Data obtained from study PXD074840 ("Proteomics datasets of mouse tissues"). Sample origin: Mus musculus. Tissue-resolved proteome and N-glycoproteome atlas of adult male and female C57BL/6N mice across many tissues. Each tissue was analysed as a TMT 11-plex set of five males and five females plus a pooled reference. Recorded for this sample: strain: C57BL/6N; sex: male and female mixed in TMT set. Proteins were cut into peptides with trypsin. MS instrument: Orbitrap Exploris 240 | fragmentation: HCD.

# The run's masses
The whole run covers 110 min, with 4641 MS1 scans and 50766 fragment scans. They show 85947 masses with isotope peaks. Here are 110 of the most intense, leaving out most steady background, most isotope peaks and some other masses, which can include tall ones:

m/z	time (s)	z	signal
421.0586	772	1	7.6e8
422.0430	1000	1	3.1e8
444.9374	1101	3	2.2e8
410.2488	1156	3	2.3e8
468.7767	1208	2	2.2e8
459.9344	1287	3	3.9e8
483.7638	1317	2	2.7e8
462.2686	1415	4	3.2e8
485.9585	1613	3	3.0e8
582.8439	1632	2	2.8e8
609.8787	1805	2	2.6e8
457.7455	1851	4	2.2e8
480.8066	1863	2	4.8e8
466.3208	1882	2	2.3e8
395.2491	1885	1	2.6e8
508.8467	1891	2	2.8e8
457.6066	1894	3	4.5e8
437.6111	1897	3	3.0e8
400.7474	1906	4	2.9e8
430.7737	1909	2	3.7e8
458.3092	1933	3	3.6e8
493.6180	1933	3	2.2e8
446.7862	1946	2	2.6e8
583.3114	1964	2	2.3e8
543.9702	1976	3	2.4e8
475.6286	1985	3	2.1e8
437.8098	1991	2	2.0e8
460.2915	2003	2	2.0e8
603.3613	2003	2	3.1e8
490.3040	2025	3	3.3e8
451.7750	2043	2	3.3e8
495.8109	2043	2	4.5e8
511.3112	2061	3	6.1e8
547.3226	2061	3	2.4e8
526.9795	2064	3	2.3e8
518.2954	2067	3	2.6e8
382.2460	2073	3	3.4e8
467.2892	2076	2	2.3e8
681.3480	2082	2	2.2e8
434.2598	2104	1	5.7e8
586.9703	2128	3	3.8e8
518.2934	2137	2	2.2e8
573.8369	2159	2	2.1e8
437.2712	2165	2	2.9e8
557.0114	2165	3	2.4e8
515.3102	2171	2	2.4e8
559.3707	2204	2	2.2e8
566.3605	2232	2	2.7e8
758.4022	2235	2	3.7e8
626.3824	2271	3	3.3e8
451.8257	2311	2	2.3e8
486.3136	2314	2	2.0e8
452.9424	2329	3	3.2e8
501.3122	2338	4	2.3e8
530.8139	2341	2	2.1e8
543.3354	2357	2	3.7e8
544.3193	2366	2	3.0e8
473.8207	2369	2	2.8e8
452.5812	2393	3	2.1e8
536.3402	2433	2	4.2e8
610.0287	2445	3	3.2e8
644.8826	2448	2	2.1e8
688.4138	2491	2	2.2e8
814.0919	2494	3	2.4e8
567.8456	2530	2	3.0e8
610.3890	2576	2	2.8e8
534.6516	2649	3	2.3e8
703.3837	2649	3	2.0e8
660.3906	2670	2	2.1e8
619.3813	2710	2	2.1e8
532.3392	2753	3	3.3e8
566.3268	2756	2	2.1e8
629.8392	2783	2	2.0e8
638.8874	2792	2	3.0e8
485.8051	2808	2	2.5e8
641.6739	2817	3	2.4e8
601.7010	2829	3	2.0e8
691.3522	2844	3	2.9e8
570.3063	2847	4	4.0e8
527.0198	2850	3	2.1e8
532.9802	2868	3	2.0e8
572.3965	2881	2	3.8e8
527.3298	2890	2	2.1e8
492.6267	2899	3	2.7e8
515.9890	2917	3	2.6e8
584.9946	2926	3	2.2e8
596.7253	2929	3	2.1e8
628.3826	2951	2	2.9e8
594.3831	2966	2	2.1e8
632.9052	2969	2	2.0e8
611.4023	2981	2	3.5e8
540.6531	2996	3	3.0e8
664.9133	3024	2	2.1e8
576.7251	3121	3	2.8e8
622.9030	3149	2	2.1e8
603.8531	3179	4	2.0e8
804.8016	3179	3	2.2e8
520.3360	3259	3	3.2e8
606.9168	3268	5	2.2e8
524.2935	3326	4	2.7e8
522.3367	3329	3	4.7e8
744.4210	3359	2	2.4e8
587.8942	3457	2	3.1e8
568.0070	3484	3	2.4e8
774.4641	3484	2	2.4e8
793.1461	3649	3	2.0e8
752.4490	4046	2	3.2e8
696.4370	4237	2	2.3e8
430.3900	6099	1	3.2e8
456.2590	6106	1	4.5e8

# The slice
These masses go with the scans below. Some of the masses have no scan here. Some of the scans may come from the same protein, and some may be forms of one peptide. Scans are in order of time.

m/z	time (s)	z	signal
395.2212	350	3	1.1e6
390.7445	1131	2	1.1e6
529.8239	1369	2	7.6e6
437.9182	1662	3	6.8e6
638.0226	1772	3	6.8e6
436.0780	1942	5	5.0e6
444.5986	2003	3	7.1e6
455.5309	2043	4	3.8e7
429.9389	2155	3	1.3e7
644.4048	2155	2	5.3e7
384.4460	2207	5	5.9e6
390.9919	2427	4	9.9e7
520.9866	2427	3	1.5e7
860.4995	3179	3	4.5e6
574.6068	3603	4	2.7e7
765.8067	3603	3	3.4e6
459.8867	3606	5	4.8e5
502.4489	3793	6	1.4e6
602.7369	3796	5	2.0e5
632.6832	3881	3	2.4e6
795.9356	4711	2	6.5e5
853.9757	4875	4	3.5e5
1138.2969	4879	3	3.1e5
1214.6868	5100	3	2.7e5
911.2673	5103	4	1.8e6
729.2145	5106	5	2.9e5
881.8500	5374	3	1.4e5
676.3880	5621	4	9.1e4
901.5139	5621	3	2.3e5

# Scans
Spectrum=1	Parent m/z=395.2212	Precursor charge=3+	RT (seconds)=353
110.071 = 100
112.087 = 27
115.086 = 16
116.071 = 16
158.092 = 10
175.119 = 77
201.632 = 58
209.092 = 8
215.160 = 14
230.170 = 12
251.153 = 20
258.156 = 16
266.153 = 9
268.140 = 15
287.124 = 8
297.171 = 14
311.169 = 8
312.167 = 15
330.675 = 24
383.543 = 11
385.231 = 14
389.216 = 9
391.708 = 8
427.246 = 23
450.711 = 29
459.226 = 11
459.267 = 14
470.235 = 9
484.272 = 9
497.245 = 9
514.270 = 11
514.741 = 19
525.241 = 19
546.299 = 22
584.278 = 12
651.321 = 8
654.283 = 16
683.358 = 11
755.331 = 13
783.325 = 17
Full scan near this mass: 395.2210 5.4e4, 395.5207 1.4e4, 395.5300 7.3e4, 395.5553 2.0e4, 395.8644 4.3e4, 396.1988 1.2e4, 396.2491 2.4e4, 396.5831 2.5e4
Annotation: 110.071 -> immonium H | 175.119 -> y1 | 112.087 -> immonium R-NH3 | 546.299 -> y5 | 251.153 -> b2++ | 459.267 -> y4 | 230.170 -> whole tag | 683.358 -> y6 | 158.092 -> y1-NH3 | 389.216 -> p-H2O+++ | 484.272 -> b2-NH3 | 311.169 -> b3-NH3++ | 391.708 -> b5++
Peptide: [TMT6plex]-RDHSGVQR
Posterior probability: 0.99
Lower-ranked matches: nothing close

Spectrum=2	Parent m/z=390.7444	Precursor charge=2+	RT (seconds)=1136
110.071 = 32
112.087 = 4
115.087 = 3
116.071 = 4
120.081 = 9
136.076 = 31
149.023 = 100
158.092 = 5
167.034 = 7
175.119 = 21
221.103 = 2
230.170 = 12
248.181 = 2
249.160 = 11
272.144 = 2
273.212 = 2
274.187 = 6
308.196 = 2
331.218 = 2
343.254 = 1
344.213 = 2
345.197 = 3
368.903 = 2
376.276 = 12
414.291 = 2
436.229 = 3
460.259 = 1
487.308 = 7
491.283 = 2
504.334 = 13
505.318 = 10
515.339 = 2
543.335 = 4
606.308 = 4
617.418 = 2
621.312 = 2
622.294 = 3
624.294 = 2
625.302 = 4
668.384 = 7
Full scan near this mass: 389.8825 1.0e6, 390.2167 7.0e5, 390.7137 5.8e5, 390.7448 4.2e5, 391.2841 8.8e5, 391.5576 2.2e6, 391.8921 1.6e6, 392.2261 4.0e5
Annotation: -
Peptide: unidentified

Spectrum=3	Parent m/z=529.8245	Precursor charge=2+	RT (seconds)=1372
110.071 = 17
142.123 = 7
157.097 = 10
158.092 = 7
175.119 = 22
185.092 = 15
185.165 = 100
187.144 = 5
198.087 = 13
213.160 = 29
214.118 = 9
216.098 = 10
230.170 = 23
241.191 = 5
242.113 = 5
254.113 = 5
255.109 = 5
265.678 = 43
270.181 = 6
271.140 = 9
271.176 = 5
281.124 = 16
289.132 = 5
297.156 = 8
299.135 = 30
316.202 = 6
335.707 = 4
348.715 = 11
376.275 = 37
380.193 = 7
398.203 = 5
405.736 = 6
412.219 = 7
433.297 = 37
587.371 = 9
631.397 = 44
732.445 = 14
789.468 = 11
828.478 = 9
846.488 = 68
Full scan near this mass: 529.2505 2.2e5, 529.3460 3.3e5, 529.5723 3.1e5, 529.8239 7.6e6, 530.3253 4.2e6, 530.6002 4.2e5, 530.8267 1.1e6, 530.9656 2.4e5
Annotation: 185.165 -> a2 | 846.488 -> y7 | 631.397 -> y4 | 433.297 -> y2 | 376.275 -> y1 | 213.160 -> b2 | 230.170 -> whole tag | 732.445 -> y5 | 198.087 -> int(GGT-H2O) | 789.468 -> y6 | 216.098 -> int(GGT) | 157.097 -> int(VG) | 828.478 -> y7-H2O | 214.118 -> int(VGG) | 316.202 -> y4++ | 270.181 -> b3
Peptide: LVGGTTPGK[TMT6plex]
Posterior probability: 0.99
Lower-ranked matches: nothing close

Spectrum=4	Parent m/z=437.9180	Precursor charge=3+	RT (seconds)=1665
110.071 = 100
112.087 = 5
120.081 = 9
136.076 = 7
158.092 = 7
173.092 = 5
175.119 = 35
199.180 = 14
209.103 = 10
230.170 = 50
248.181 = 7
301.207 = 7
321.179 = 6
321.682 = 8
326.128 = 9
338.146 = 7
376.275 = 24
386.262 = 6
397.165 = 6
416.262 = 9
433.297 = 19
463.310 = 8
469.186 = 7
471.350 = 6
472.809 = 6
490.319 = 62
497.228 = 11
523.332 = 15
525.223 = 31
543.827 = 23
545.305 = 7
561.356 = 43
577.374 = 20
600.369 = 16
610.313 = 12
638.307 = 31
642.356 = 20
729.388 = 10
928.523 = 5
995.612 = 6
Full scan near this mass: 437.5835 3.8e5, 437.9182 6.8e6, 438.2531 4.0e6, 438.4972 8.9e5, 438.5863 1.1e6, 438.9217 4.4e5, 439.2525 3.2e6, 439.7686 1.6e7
Annotation: 110.071 -> immonium H | 490.319 -> y3 | 230.170 -> whole tag | 561.356 -> y4 | 525.223 -> b6 | 638.307 -> b7 | 376.275 -> y1 | 433.297 -> y2 | 610.313 -> a7 | 497.228 -> a6 | 209.103 -> int(HA) | 326.128 -> b3 | 397.165 -> b4
Peptide: MGHAGAIIAGGK[TMT6plex]
Posterior probability: 0.99
Lower-ranked matches: nothing close

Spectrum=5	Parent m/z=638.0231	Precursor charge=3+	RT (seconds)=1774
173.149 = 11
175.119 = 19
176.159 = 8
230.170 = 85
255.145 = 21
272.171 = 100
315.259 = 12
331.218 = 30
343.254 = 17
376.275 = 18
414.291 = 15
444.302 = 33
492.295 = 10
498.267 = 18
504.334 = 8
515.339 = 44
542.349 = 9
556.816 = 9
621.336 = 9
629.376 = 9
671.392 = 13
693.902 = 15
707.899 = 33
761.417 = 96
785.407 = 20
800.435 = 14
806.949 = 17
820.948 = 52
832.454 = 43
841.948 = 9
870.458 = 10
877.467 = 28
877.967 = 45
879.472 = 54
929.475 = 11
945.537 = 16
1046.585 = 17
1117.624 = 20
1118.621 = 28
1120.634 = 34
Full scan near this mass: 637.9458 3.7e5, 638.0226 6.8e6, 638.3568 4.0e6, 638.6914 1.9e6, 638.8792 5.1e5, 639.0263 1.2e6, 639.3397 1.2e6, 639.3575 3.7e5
Annotation: 272.171 -> y2 | 230.170 -> whole tag | 820.948 -> b10++ | 707.899 -> b8++ | 255.145 -> y2-NH3 | 785.407 -> y11++ | 175.119 -> y1 | 498.267 -> y4 | 343.254 -> b1 | 414.291 -> b2 | 800.435 -> b5 | 671.392 -> b4 | 315.259 -> a1 | 929.475 -> b6 | 492.295 -> y6++ | 542.349 -> b3 | 621.336 -> y8++ | 556.816 -> y7++
Peptide: [TMT6plex]-LAQEEEQK[TMT6plex]PEPR
Posterior probability: 0.99
Lower-ranked matches: nothing close
Probably co-isolated: [TMT6plex]-TIAPC[Carbamidomethyl]QK[TMT6plex] (2+), giving 376.275 -> y1 | 444.302 -> b2 | 504.334 -> y2 | 515.339 -> b3 | 761.417 -> y4 | 832.454 -> y5 | 945.537 -> y6

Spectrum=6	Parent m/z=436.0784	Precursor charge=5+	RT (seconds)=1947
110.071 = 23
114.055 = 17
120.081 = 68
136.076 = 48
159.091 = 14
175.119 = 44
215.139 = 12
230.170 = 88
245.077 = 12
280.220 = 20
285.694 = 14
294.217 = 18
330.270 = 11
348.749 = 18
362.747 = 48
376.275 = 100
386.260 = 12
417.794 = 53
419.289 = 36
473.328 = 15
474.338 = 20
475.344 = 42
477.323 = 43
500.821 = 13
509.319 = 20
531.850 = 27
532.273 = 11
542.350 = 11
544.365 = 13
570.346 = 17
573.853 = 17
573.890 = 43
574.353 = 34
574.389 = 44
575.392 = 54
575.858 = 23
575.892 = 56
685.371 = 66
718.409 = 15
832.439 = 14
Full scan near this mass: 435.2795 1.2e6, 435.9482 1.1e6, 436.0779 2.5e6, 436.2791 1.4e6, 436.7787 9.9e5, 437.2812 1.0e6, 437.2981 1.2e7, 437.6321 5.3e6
Annotation: 376.275 -> y1 | 230.170 -> whole tag | 362.747 -> b2++ | 136.076 -> immonium Y | 477.323 -> y2 | 419.289 -> b3++ | 110.071 -> immonium H | 294.217 -> b1++ | 500.821 -> b4++
Peptide: [TMT6plex]-K[TMT6plex]HIYIDK[TMT6plex]NTK[TMT6plex]
Posterior probability: 0.99
Lower-ranked matches: nothing close

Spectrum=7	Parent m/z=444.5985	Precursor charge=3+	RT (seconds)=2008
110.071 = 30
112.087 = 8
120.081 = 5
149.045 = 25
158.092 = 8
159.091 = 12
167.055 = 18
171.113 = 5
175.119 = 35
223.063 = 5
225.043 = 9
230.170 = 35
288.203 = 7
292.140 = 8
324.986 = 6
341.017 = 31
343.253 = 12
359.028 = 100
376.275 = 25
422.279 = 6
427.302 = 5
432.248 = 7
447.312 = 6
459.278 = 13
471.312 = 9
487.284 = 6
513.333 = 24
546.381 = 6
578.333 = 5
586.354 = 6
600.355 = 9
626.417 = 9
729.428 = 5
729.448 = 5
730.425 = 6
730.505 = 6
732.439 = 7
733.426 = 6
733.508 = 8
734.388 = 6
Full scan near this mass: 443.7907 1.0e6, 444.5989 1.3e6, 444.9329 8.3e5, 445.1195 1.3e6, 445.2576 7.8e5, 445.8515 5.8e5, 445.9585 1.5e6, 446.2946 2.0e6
Annotation: 230.170 -> whole tag | 110.071 -> immonium H | 376.275 -> y1 | 513.333 -> y2 | 459.278 -> y6++ | 626.417 -> y3 | 171.113 -> b2
Peptide: IGIMPGHIHK[TMT6plex]
Posterior probability: 0.99
Lower-ranked matches: nothing close

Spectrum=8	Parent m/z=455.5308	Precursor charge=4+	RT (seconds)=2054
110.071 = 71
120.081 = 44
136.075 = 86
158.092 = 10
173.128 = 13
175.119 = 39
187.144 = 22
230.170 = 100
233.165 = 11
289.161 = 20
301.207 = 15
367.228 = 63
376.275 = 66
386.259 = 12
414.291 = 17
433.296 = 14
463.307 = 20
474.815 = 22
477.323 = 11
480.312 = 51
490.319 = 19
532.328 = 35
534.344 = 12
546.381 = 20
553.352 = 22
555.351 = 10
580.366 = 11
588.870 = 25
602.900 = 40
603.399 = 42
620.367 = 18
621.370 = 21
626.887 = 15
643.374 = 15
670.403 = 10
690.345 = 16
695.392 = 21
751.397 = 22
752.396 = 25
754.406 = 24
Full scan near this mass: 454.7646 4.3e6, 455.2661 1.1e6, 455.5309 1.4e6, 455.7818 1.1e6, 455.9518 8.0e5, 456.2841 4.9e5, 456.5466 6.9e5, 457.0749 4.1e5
Annotation: 230.170 -> whole tag | 136.075 -> immonium Y | 110.071 -> immonium H | 376.275 -> y1 | 367.228 -> b1 | 480.312 -> b2 | 532.328 -> y5++ | 588.870 -> y6++ | 474.815 -> y4++ | 643.374 -> b3 | 477.323 -> y2 | 670.403 -> y7++
Peptide: [TMT6plex]-HIYIDK[TMT6plex]NTK[TMT6plex]
Posterior probability: 0.99
Lower-ranked matches: nothing close

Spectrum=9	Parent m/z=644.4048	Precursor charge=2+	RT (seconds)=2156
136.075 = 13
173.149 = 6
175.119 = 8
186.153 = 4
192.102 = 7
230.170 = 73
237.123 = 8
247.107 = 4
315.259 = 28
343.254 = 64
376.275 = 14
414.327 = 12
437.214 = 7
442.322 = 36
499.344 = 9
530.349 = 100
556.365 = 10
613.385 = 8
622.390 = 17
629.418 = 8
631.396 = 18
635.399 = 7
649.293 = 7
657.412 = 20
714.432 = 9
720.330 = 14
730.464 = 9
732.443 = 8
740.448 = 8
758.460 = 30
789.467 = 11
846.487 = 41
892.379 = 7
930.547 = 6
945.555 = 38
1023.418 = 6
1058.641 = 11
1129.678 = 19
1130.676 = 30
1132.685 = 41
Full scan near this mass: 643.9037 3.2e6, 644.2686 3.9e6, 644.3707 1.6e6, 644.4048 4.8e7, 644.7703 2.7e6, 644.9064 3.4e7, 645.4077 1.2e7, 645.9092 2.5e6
Against scan 3, this peptide measures about 229.16 Da heavier. The peaks in common include scan 3's y1, y4, y5, y6 and y7. Shifted by that mass: that scan's b2 to 442.322, b3 to 499.344.
Annotation: 530.349 -> y3 | 230.170 -> whole tag | 343.254 -> b1 | 846.487 -> y7 | 945.555 -> y8 | 442.322 -> b2 | 758.460 -> b6 | 315.259 -> a1 | 657.412 -> b5 | 631.396 -> y4 | 376.275 -> y1 | 414.327 -> a2 | 789.467 -> y6 | 556.365 -> b4 | 730.464 -> a6 | 499.344 -> b3 | 714.432 -> y5-H2O | 613.385 -> y4-H2O | 740.448 -> b6-H2O | 732.443 -> y5 | 629.418 -> a5 | 635.399 -> p-H2O++
Peptide: [TMT6plex]-LVGGTTPGK[TMT6plex]
Posterior probability: 0.99
Lower-ranked matches: nothing close

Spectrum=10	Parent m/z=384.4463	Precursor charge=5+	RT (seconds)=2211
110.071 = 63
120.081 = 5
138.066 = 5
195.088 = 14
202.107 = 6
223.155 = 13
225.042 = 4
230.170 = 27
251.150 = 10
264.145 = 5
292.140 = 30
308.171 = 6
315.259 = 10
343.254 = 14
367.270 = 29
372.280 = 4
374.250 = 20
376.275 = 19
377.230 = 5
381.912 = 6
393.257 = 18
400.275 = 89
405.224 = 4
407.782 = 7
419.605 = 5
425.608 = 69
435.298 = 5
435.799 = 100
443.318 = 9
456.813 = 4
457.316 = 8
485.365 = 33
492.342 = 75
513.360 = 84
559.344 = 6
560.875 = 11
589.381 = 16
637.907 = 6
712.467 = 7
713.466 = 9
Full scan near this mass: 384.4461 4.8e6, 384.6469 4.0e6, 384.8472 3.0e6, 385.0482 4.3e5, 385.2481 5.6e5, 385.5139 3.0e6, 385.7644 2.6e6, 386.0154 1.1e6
Annotation: 435.799 -> y3++ | 400.275 -> b2 | 513.360 -> b3 | 492.342 -> y4++ | 425.608 -> y7+++ | 110.071 -> immonium H | 485.365 -> a3 | 292.140 -> int(PGH) | 367.270 -> y2++ | 230.170 -> whole tag | 374.250 -> y5+++ | 376.275 -> y1 | 393.257 -> y6+++ | 589.381 -> y6++ | 343.254 -> b1 | 195.088 -> int(GH) | 223.155 -> int(HI-CO) | 560.875 -> y5++ | 315.259 -> a1 | 251.150 -> int(HI) | 308.171 -> int(GHI) | 637.907 -> y7++ | 372.280 -> a2 | 405.224 -> int(PGHI)
Peptide: [TMT6plex]-IGIMPGHIHK[TMT6plex]K[TMT6plex]
Posterior probability: 0.99
Lower-ranked matches: nothing close

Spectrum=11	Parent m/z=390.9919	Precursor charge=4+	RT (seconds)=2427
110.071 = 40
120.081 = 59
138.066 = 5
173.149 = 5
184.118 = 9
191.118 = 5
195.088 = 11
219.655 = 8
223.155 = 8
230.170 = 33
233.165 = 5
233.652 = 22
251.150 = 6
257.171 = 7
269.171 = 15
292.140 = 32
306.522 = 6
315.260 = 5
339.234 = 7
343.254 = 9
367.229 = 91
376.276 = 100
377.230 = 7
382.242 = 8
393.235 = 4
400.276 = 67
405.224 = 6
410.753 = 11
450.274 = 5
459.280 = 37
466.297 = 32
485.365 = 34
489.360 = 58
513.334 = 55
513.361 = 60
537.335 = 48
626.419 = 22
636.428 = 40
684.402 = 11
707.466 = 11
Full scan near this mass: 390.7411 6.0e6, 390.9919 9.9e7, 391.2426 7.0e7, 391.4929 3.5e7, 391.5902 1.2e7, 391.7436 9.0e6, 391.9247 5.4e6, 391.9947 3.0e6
Compared with scan 7, the neutral mass is about 229.16 Da heavier. Shared peaks include scan 7's y1, y2, y3 and y6++. Shifted by that mass: scan 7's b2 to 400.276.
Annotation: 376.276 -> y1 | 400.276 -> b2 | 513.361 -> b3 | 513.334 -> y2 | 110.071 -> immonium H | 459.280 -> y6++ | 485.365 -> a3 | 230.170 -> whole tag | 292.140 -> int(PGH) | 626.419 -> y3 | 410.753 -> y5++ | 195.088 -> int(GH) | 343.254 -> b1 | 382.242 -> y4++ | 223.155 -> int(HI-CO) | 257.171 -> y2++ | 405.224 -> int(PGHI) | 251.150 -> int(HI) | 306.522 -> y6+++ | 315.260 -> a1
Peptide: [TMT6plex]-IGIMPGHIHK[TMT6plex]
Posterior probability: 0.99
Lower-ranked matches: nothing close

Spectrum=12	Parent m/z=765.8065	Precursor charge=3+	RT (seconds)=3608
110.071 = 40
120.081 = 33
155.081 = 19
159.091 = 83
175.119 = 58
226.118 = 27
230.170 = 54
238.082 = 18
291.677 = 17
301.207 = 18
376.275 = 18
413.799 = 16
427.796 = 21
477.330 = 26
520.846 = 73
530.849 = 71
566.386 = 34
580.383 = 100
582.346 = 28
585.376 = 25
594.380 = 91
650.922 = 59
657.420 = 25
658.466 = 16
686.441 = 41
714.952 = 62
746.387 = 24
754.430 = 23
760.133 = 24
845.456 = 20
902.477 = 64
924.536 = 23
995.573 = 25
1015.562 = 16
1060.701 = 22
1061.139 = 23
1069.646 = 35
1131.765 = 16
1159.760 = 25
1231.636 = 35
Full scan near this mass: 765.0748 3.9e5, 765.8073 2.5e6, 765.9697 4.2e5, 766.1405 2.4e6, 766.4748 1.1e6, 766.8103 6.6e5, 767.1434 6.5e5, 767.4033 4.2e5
Annotation: 594.380 -> b7++ | 520.846 -> b6++ | 714.952 -> b10++ | 650.922 -> b8++ | 175.119 -> y1 | 230.170 -> whole tag | 686.441 -> b9++ | 120.081 -> immonium F | 582.346 -> y5 | 477.330 -> b5++ | 585.376 -> b7-H2O++ | 995.573 -> y10 | 760.133 -> p-NH3+++ | 924.536 -> y9 | 754.430 -> y7 | 427.796 -> b4++ | 155.081 -> int(PG) | 301.207 -> b1 | 291.677 -> y5++ | 658.466 -> b2
Peptide: [TMT6plex]-AK[TMT6plex]PVVSFIAGITAPPGRR
Posterior probability: 0.99
Lower-ranked matches: nothing close

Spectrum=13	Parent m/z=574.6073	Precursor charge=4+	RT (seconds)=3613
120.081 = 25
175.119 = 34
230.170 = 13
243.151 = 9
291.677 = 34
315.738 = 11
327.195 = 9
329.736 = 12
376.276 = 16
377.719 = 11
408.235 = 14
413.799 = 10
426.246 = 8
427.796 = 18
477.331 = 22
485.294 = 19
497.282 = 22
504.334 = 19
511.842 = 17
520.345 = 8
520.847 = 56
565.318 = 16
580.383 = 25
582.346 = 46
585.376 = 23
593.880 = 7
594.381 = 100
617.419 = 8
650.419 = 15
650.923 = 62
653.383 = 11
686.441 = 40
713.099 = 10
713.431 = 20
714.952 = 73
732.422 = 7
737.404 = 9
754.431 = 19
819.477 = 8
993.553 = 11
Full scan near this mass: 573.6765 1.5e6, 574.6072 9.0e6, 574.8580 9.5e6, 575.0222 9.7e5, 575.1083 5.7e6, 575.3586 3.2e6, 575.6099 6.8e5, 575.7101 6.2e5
Same neutral mass as scan 12, at another charge and at about the same time. Recurring here: scan 12's b7++, b8++, b9++, b10++, y1, y5, y5++ and y7.
Annotation: 594.381 -> b7++ | 714.952 -> b10++ | 650.923 -> b8++ | 520.847 -> b6++ | 582.346 -> y5 | 686.441 -> b9++ | 291.677 -> y5++ | 175.119 -> y1 | 120.081 -> immonium F | 585.376 -> b7-H2O++ | 477.331 -> b5++ | 754.431 -> y7 | 485.294 -> y4 | 427.796 -> b4++ | 511.842 -> b6-H2O++ | 565.318 -> y5-NH3 | 408.235 -> int(PPGR) | 230.170 -> whole tag | 329.736 -> b2++ | 653.383 -> y6 | 377.719 -> y7++ | 737.404 -> y7-NH3 | 243.151 -> y4++ | 327.195 -> y6++ | 819.477 -> y16++
Peptide: [TMT6plex]-AK[TMT6plex]PVVSFIAGITAPPGRR
Posterior probability: 0.99
Lower-ranked matches: nothing close

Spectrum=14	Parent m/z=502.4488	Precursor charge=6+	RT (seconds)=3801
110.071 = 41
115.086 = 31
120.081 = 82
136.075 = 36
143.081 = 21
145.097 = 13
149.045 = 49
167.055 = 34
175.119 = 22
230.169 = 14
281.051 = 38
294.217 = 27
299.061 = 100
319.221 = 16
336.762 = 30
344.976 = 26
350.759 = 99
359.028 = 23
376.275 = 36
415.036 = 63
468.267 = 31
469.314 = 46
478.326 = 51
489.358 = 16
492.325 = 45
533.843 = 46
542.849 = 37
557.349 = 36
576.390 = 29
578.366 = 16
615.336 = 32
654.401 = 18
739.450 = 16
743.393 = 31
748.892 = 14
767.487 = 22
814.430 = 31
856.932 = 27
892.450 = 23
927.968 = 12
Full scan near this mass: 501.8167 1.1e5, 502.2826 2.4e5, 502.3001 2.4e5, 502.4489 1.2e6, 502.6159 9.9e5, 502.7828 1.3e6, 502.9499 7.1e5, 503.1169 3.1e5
Annotation: 350.759 -> b2++ | 120.081 -> immonium F | 533.843 -> b5-H2O++ | 492.325 -> b4++ | 110.071 -> immonium H | 542.849 -> b5++ | 615.336 -> y5 | 468.267 -> y4 | 115.086 -> int(AA-CO) | 743.393 -> y6 | 814.430 -> y7 | 294.217 -> b1++ | 856.932 -> y14++ | 892.450 -> y15++ | 175.119 -> y1 | 143.081 -> int(AA) | 578.366 -> b6++ | 230.169 -> whole tag | 748.892 -> y12++ | 927.968 -> y16++
Peptide: [TMT6plex]-K[TMT6plex]IPWTAAASELREHFAQFGHVR
Posterior probability: 0.99
Lower-ranked matches: nothing close

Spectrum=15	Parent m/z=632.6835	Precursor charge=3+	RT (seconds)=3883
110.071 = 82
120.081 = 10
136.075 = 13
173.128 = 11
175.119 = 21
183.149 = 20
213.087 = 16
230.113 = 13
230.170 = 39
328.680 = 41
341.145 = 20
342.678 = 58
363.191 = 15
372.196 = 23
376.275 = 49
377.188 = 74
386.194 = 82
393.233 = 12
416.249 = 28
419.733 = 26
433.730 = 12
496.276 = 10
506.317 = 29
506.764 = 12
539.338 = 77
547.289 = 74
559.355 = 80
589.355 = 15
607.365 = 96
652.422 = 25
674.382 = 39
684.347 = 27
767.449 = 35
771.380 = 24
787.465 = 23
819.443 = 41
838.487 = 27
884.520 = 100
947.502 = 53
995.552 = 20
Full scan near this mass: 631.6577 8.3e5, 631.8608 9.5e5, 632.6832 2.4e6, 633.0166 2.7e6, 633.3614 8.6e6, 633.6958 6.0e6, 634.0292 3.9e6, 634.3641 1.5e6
Annotation: 884.520 -> y8 | 386.194 -> b4++ | 110.071 -> immonium H | 559.355 -> y5 | 547.289 -> b2 | 377.188 -> b4-H2O++ | 342.678 -> b3++ | 674.382 -> y6 | 230.170 -> whole tag | 416.249 -> b1 | 684.347 -> b3 | 771.380 -> b4 | 787.465 -> y7 | 175.119 -> y1 | 995.552 -> y9-NH3 | 433.730 -> b5-H2O++ | 506.764 -> b6++ | 496.276 -> int(PLDGL)
Peptide: [TMT6plex]-WMHSLQPLDGLITR
Posterior probability: 0.99
Lower-ranked matches: nothing close
Probably co-isolated: [TMT6plex]-YITPDQLADLYK[TMT6plex] (3+), giving 376.275 -> y1 | 506.317 -> b2 | 539.338 -> y2 | 607.365 -> b3 | 652.422 -> y3 | 767.449 -> y4 | 819.443 -> b5 | 838.487 -> y5 | 947.502 -> b6

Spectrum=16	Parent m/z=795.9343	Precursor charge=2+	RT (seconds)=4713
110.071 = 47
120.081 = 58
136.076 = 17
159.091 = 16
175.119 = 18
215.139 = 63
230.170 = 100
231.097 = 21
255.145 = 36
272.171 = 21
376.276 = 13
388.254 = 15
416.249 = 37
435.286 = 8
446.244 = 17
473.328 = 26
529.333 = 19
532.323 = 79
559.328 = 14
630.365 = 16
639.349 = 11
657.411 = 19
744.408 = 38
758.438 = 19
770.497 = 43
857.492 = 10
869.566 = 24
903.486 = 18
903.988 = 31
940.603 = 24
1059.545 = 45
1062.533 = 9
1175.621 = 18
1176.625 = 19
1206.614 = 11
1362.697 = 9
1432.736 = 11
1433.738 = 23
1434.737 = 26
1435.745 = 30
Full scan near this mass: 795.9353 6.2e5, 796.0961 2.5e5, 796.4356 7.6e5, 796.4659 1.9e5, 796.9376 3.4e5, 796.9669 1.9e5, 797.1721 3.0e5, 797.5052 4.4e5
Annotation: 230.170 -> whole tag | 532.323 -> y4 | 120.081 -> immonium F | 1059.545 -> b6 | 416.249 -> b1 | 255.145 -> y2-NH3 | 272.171 -> y2 | 529.333 -> b2 | 1176.625 -> y9 M+1 | 758.438 -> b4 | 1175.621 -> y9 | 175.119 -> y1 | 159.091 -> immonium W | 388.254 -> a1 | 1206.614 -> b7 | 1062.533 -> y8
Peptide: [TMT6plex]-WLQTWDFLPR
Posterior probability: 0.99
Lower-ranked matches: nothing close

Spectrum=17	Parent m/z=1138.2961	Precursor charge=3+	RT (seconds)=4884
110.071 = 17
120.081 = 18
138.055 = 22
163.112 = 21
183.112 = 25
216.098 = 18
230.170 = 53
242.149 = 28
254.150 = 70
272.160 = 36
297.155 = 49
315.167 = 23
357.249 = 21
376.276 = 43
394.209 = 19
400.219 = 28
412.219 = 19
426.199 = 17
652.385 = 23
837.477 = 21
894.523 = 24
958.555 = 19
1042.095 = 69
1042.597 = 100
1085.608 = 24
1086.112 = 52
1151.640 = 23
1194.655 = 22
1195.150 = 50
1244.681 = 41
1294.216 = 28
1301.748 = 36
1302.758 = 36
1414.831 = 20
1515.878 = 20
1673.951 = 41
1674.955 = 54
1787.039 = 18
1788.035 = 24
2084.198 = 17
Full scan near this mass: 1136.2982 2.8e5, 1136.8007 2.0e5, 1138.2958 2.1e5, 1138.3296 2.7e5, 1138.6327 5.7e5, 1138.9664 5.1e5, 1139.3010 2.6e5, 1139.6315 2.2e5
Annotation: 1042.597 -> y14++ M+1 | 254.150 -> b3-H2O | 1042.095 -> y14++ | 1674.955 -> y10 M+1 | 230.170 -> whole tag | 1086.112 -> y15++ M+1 | 1195.150 -> y17++ M+1 | 297.155 -> int(PAQ) | 376.276 -> y1 | 1673.951 -> y10 | 272.160 -> b3 | 1302.758 -> y6 M+1 | 1301.748 -> y6 | 400.219 -> int(SALQ) | 183.112 -> b2-H2O | 1788.035 -> y11 M+1 | 1085.608 -> y15++ | 315.167 -> int(SAGV) | 652.385 -> y3 | 1194.655 -> y17++ | 837.477 -> y10++ | 1414.831 -> y7 | 1515.878 -> y8 | 120.081 -> immonium F | 1787.039 -> y11 | 216.098 -> int(SAG)
Peptide: ISALQSAGVVVSMSPAQLGTTIYK[TMT6plex]EFEK[TMT6plex]
Posterior probability: 0.90
Lower-ranked matches: nothing close

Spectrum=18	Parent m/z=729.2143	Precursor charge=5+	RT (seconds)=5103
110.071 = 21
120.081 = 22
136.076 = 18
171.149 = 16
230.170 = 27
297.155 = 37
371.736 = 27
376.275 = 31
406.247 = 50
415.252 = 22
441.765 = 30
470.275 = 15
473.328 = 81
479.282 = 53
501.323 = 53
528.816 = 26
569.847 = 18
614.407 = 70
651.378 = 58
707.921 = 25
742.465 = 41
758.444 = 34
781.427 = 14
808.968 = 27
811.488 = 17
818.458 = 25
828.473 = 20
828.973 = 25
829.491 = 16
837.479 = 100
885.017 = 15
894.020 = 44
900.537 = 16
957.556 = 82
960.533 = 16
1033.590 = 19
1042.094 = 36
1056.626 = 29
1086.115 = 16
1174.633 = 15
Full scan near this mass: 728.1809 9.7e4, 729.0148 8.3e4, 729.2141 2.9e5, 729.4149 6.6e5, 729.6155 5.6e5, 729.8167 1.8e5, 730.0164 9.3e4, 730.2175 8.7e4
Compared with scan 17, this peptide measures about 229.17 Da heavier. The peaks in common include that scan's y1, y10++ and y14++. Moved by the same mass: that scan's b3 to 501.323.
Annotation: 837.479 -> y10++ | 957.556 -> b8 | 473.328 -> a3 | 614.407 -> b4 | 651.378 -> y6++ | 501.323 -> b3 | 894.020 -> y11++ | 742.465 -> b5 | 297.155 -> int(PAQ) | 1042.094 -> y14++ | 758.444 -> y8++ | 376.275 -> y1 | 1056.626 -> b9 | 230.170 -> whole tag | 808.968 -> y9++ | 707.921 -> y7++ | 828.973 -> y10-NH3++ | 120.081 -> immonium F | 828.473 -> y10-H2O++ | 1033.590 -> y14-NH3++ | 136.076 -> immonium Y | 569.847 -> y5++ | 811.488 -> b6-H2O | 900.537 -> b7 | 829.491 -> b6 | 885.017 -> y11-H2O++ | 781.427 -> y4
Peptide: [TMT6plex]-ISALQSAGVVVSMSPAQLGTTIYK[TMT6plex]EFEK[TMT6plex]
Posterior probability: 0.99
Lower-ranked matches: nothing close

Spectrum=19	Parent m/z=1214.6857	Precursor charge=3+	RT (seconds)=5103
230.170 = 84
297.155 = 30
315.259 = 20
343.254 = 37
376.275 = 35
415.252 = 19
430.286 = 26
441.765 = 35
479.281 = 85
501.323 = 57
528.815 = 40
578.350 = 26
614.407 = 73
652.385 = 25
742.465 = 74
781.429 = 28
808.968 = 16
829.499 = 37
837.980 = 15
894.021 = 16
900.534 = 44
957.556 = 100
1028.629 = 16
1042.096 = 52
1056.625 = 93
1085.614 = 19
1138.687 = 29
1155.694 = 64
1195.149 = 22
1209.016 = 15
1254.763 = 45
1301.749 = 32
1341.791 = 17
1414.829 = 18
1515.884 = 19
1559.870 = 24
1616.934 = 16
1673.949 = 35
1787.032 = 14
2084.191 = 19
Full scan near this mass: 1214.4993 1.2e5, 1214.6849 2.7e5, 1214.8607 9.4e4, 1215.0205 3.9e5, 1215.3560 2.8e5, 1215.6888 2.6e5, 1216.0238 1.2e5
Same neutral mass as scan 18, at another charge and at about the same time. Shared peaks include that scan's b7, b8, b9, y1, y4, y9++, y11++ and y14++.
Annotation: 957.556 -> b8 | 1056.625 -> b9 | 230.170 -> whole tag | 742.465 -> b5 | 614.407 -> b4 | 1155.694 -> b10 | 501.323 -> b3 | 1042.096 -> y14++ | 1254.763 -> b11 | 900.534 -> b7 | 343.254 -> b1 | 829.499 -> b6 | 1673.949 -> y10 | 376.275 -> y1 | 1301.749 -> y6 | 297.155 -> int(PAQ) | 1138.687 -> y5 | 781.429 -> y4 | 430.286 -> b2 | 652.385 -> y3 | 1559.870 -> b14 | 315.259 -> a1 | 1515.884 -> y8 | 1085.614 -> y15++ | 1414.829 -> y7 | 1341.791 -> b12 | 1028.629 -> a9 | 894.021 -> y11++ | 808.968 -> y9++ | 1616.934 -> y9 | 1209.016 -> p-NH3+++ | 1787.032 -> y11
Peptide: [TMT6plex]-ISALQSAGVVVSMSPAQLGTTIYK[TMT6plex]EFEK[TMT6plex]
Posterior probability: 0.99
Lower-ranked matches: nothing close

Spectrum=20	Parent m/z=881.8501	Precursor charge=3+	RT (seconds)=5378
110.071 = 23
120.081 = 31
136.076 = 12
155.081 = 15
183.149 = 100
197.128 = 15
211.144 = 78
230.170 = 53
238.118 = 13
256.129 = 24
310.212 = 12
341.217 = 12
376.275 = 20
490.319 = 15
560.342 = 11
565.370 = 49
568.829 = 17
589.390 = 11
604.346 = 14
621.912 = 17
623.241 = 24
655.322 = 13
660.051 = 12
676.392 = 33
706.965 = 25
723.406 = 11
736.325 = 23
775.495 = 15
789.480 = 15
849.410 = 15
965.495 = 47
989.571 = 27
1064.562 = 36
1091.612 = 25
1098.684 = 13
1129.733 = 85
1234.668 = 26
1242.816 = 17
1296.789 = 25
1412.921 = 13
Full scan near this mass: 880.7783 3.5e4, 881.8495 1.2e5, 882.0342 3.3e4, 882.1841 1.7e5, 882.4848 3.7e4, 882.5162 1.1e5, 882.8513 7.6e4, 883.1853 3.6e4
Annotation: 230.170 -> whole tag | 965.495 -> b6 | 1064.562 -> b7 | 676.392 -> y3 | 120.081 -> immonium F | 1234.668 -> b9 | 1296.789 -> y9 | 376.275 -> y1 | 789.480 -> y4 | 490.319 -> y2 | 1098.684 -> y7 | 310.212 -> int(PVL) | 589.390 -> b3
Peptide: [TMT6plex]-VFLSC[Carbamidomethyl]EVIGIPTPVLIWNK[TMT6plex]
Posterior probability: 0.99
Lower-ranked matches: nothing close

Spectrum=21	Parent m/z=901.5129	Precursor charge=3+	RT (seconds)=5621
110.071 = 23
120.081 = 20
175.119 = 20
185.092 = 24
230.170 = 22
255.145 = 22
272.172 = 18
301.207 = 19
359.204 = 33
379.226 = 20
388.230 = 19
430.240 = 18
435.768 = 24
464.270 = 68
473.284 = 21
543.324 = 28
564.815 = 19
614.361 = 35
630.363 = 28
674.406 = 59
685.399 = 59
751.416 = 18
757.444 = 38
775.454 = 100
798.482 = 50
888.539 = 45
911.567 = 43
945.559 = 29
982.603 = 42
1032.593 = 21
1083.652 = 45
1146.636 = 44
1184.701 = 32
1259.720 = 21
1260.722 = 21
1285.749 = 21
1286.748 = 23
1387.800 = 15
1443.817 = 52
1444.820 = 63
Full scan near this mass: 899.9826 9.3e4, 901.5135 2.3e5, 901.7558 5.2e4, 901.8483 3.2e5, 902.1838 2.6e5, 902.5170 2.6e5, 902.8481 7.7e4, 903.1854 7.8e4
Annotation: 775.454 -> b5 | 464.270 -> b2 | 1444.820 -> y15 M+1 | 674.406 -> b4 | 685.399 -> y7 | 1443.817 -> y15 | 798.482 -> y8 | 1083.652 -> y11 | 888.539 -> b6 | 1146.636 -> b9 | 911.567 -> y9 | 982.603 -> y10 | 757.444 -> b5-H2O | 614.361 -> y6 | 359.204 -> y3 | 1184.701 -> y12 | 945.559 -> b7 | 543.324 -> y5 | 185.092 -> int(SP) | 1286.748 -> y13 M+1 | 230.170 -> whole tag | 255.145 -> y2-NH3 | 1032.593 -> b8 | 1260.722 -> b10 M+1 | 1259.720 -> b10 | 1285.749 -> y13 | 175.119 -> y1 | 301.207 -> b1 | 430.240 -> y4 | 272.172 -> y2
Peptide: [TMT6plex]-AYPLTLGSNIGTTTTAILAALASPR
Posterior probability: 0.99
Lower-ranked matches: nothing close

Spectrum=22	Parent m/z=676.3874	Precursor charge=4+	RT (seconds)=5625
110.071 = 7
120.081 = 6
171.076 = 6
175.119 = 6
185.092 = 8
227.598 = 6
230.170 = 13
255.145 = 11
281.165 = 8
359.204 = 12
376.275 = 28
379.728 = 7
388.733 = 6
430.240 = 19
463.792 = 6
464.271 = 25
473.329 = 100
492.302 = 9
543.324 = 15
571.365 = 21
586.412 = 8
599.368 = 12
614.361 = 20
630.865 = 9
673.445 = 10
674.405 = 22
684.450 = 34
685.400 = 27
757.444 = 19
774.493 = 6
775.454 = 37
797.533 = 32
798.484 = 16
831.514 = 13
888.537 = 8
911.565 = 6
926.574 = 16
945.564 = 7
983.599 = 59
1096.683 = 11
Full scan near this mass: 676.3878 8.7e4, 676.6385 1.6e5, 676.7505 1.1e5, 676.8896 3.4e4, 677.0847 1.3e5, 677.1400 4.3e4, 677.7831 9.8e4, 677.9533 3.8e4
The same neutral mass as scan 21, at another charge and at about the same time. Recurring here: that scan's y1, y3, y4, y5, y6, y7, y8 and y9.
Annotation: 775.454 -> b5 | 685.400 -> y7 | 464.271 -> b2 | 674.405 -> b4 | 614.361 -> y6 | 757.444 -> b5-H2O | 430.240 -> y4 | 798.484 -> y8 | 543.324 -> y5 | 230.170 -> whole tag | 359.204 -> y3 | 255.145 -> y2-NH3 | 888.537 -> b6 | 945.564 -> b7 | 911.565 -> y9 | 175.119 -> y1
Peptide: [TMT6plex]-AYPLTLGSNIGTTTTAILAALASPR
Posterior probability: 0.99
Lower-ranked matches: nothing close

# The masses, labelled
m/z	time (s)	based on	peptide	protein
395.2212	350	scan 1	[TMT6plex]-RDHSGVQR	Igfbp7
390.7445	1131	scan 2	unknown	-
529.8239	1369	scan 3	LVGGTTPGK[TMT6plex]	Suclg1
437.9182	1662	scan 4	MGHAGAIIAGGK[TMT6plex]	Suclg1
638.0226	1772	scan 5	[TMT6plex]-LAQEEEQK[TMT6plex]PEPR	Slc34a1
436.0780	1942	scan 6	[TMT6plex]-K[TMT6plex]HIYIDK[TMT6plex]NTK[TMT6plex]	Suclg1
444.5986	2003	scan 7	IGIMPGHIHK[TMT6plex]	Suclg1
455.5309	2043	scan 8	[TMT6plex]-HIYIDK[TMT6plex]NTK[TMT6plex]	Suclg1
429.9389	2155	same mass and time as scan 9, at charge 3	[TMT6plex]-LVGGTTPGK[TMT6plex]	Suclg1
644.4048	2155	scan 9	[TMT6plex]-LVGGTTPGK[TMT6plex]	Suclg1
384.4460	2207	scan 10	[TMT6plex]-IGIMPGHIHK[TMT6plex]K[TMT6plex]	Suclg1
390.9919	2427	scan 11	[TMT6plex]-IGIMPGHIHK[TMT6plex]	Suclg1
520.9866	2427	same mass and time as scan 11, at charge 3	[TMT6plex]-IGIMPGHIHK[TMT6plex]	Suclg1
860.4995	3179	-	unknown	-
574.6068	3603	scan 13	[TMT6plex]-AK[TMT6plex]PVVSFIAGITAPPGRR	Suclg1
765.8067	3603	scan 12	[TMT6plex]-AK[TMT6plex]PVVSFIAGITAPPGRR	Suclg1
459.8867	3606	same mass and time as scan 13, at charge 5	[TMT6plex]-AK[TMT6plex]PVVSFIAGITAPPGRR	Suclg1
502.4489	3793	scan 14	[TMT6plex]-K[TMT6plex]IPWTAAASELREHFAQFGHVR	Slirp
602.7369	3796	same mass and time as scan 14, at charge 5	[TMT6plex]-K[TMT6plex]IPWTAAASELREHFAQFGHVR	Slirp
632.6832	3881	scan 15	[TMT6plex]-WMHSLQPLDGLITR	Slc34a1
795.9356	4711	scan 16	[TMT6plex]-WLQTWDFLPR	Slc34a1
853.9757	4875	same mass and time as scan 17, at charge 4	ISALQSAGVVVSMSPAQLGTTIYK[TMT6plex]EFEK[TMT6plex]	Suclg1
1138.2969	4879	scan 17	ISALQSAGVVVSMSPAQLGTTIYK[TMT6plex]EFEK[TMT6plex]	Suclg1
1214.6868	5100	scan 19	[TMT6plex]-ISALQSAGVVVSMSPAQLGTTIYK[TMT6plex]EFEK[TMT6plex]	Suclg1
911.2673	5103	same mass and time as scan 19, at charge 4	[TMT6plex]-ISALQSAGVVVSMSPAQLGTTIYK[TMT6plex]EFEK[TMT6plex]	Suclg1
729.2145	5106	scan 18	[TMT6plex]-ISALQSAGVVVSMSPAQLGTTIYK[TMT6plex]EFEK[TMT6plex]	Suclg1
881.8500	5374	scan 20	[TMT6plex]-VFLSC[Carbamidomethyl]EVIGIPTPVLIWNK[TMT6plex]	Igfbp7
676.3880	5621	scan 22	[TMT6plex]-AYPLTLGSNIGTTTTAILAALASPR	Slc34a1
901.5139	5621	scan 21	[TMT6plex]-AYPLTLGSNIGTTTTAILAALASPR	Slc34a1

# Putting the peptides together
- Scans 1 and 20: 2 peptides of Insulin-like growth factor-binding protein 7 (Igfbp7, Q61581). These scans cover residues 176-194 and 197-204 of its 281 residues.
- Scans 3, 4, 6, 7, 8, 9, 10, 11, 12, 13, 17, 18 and 19: 8 peptides of Succinate--CoA ligase [ADP/GDP-forming] subunit alpha, mitochondrial (Suclg1, Q9WUM5). These scans cover residues 48-57, 82-90, 183-193, 279-308 and 315-342 of its 346 residues.
- Scans 5, 15, 16, 21 and 22: 4 peptides of Sodium-dependent phosphate transport protein 2A (Slc34a1, Q60825). These scans cover residues 78-89, 438-462 and 570-593 of its 637 residues.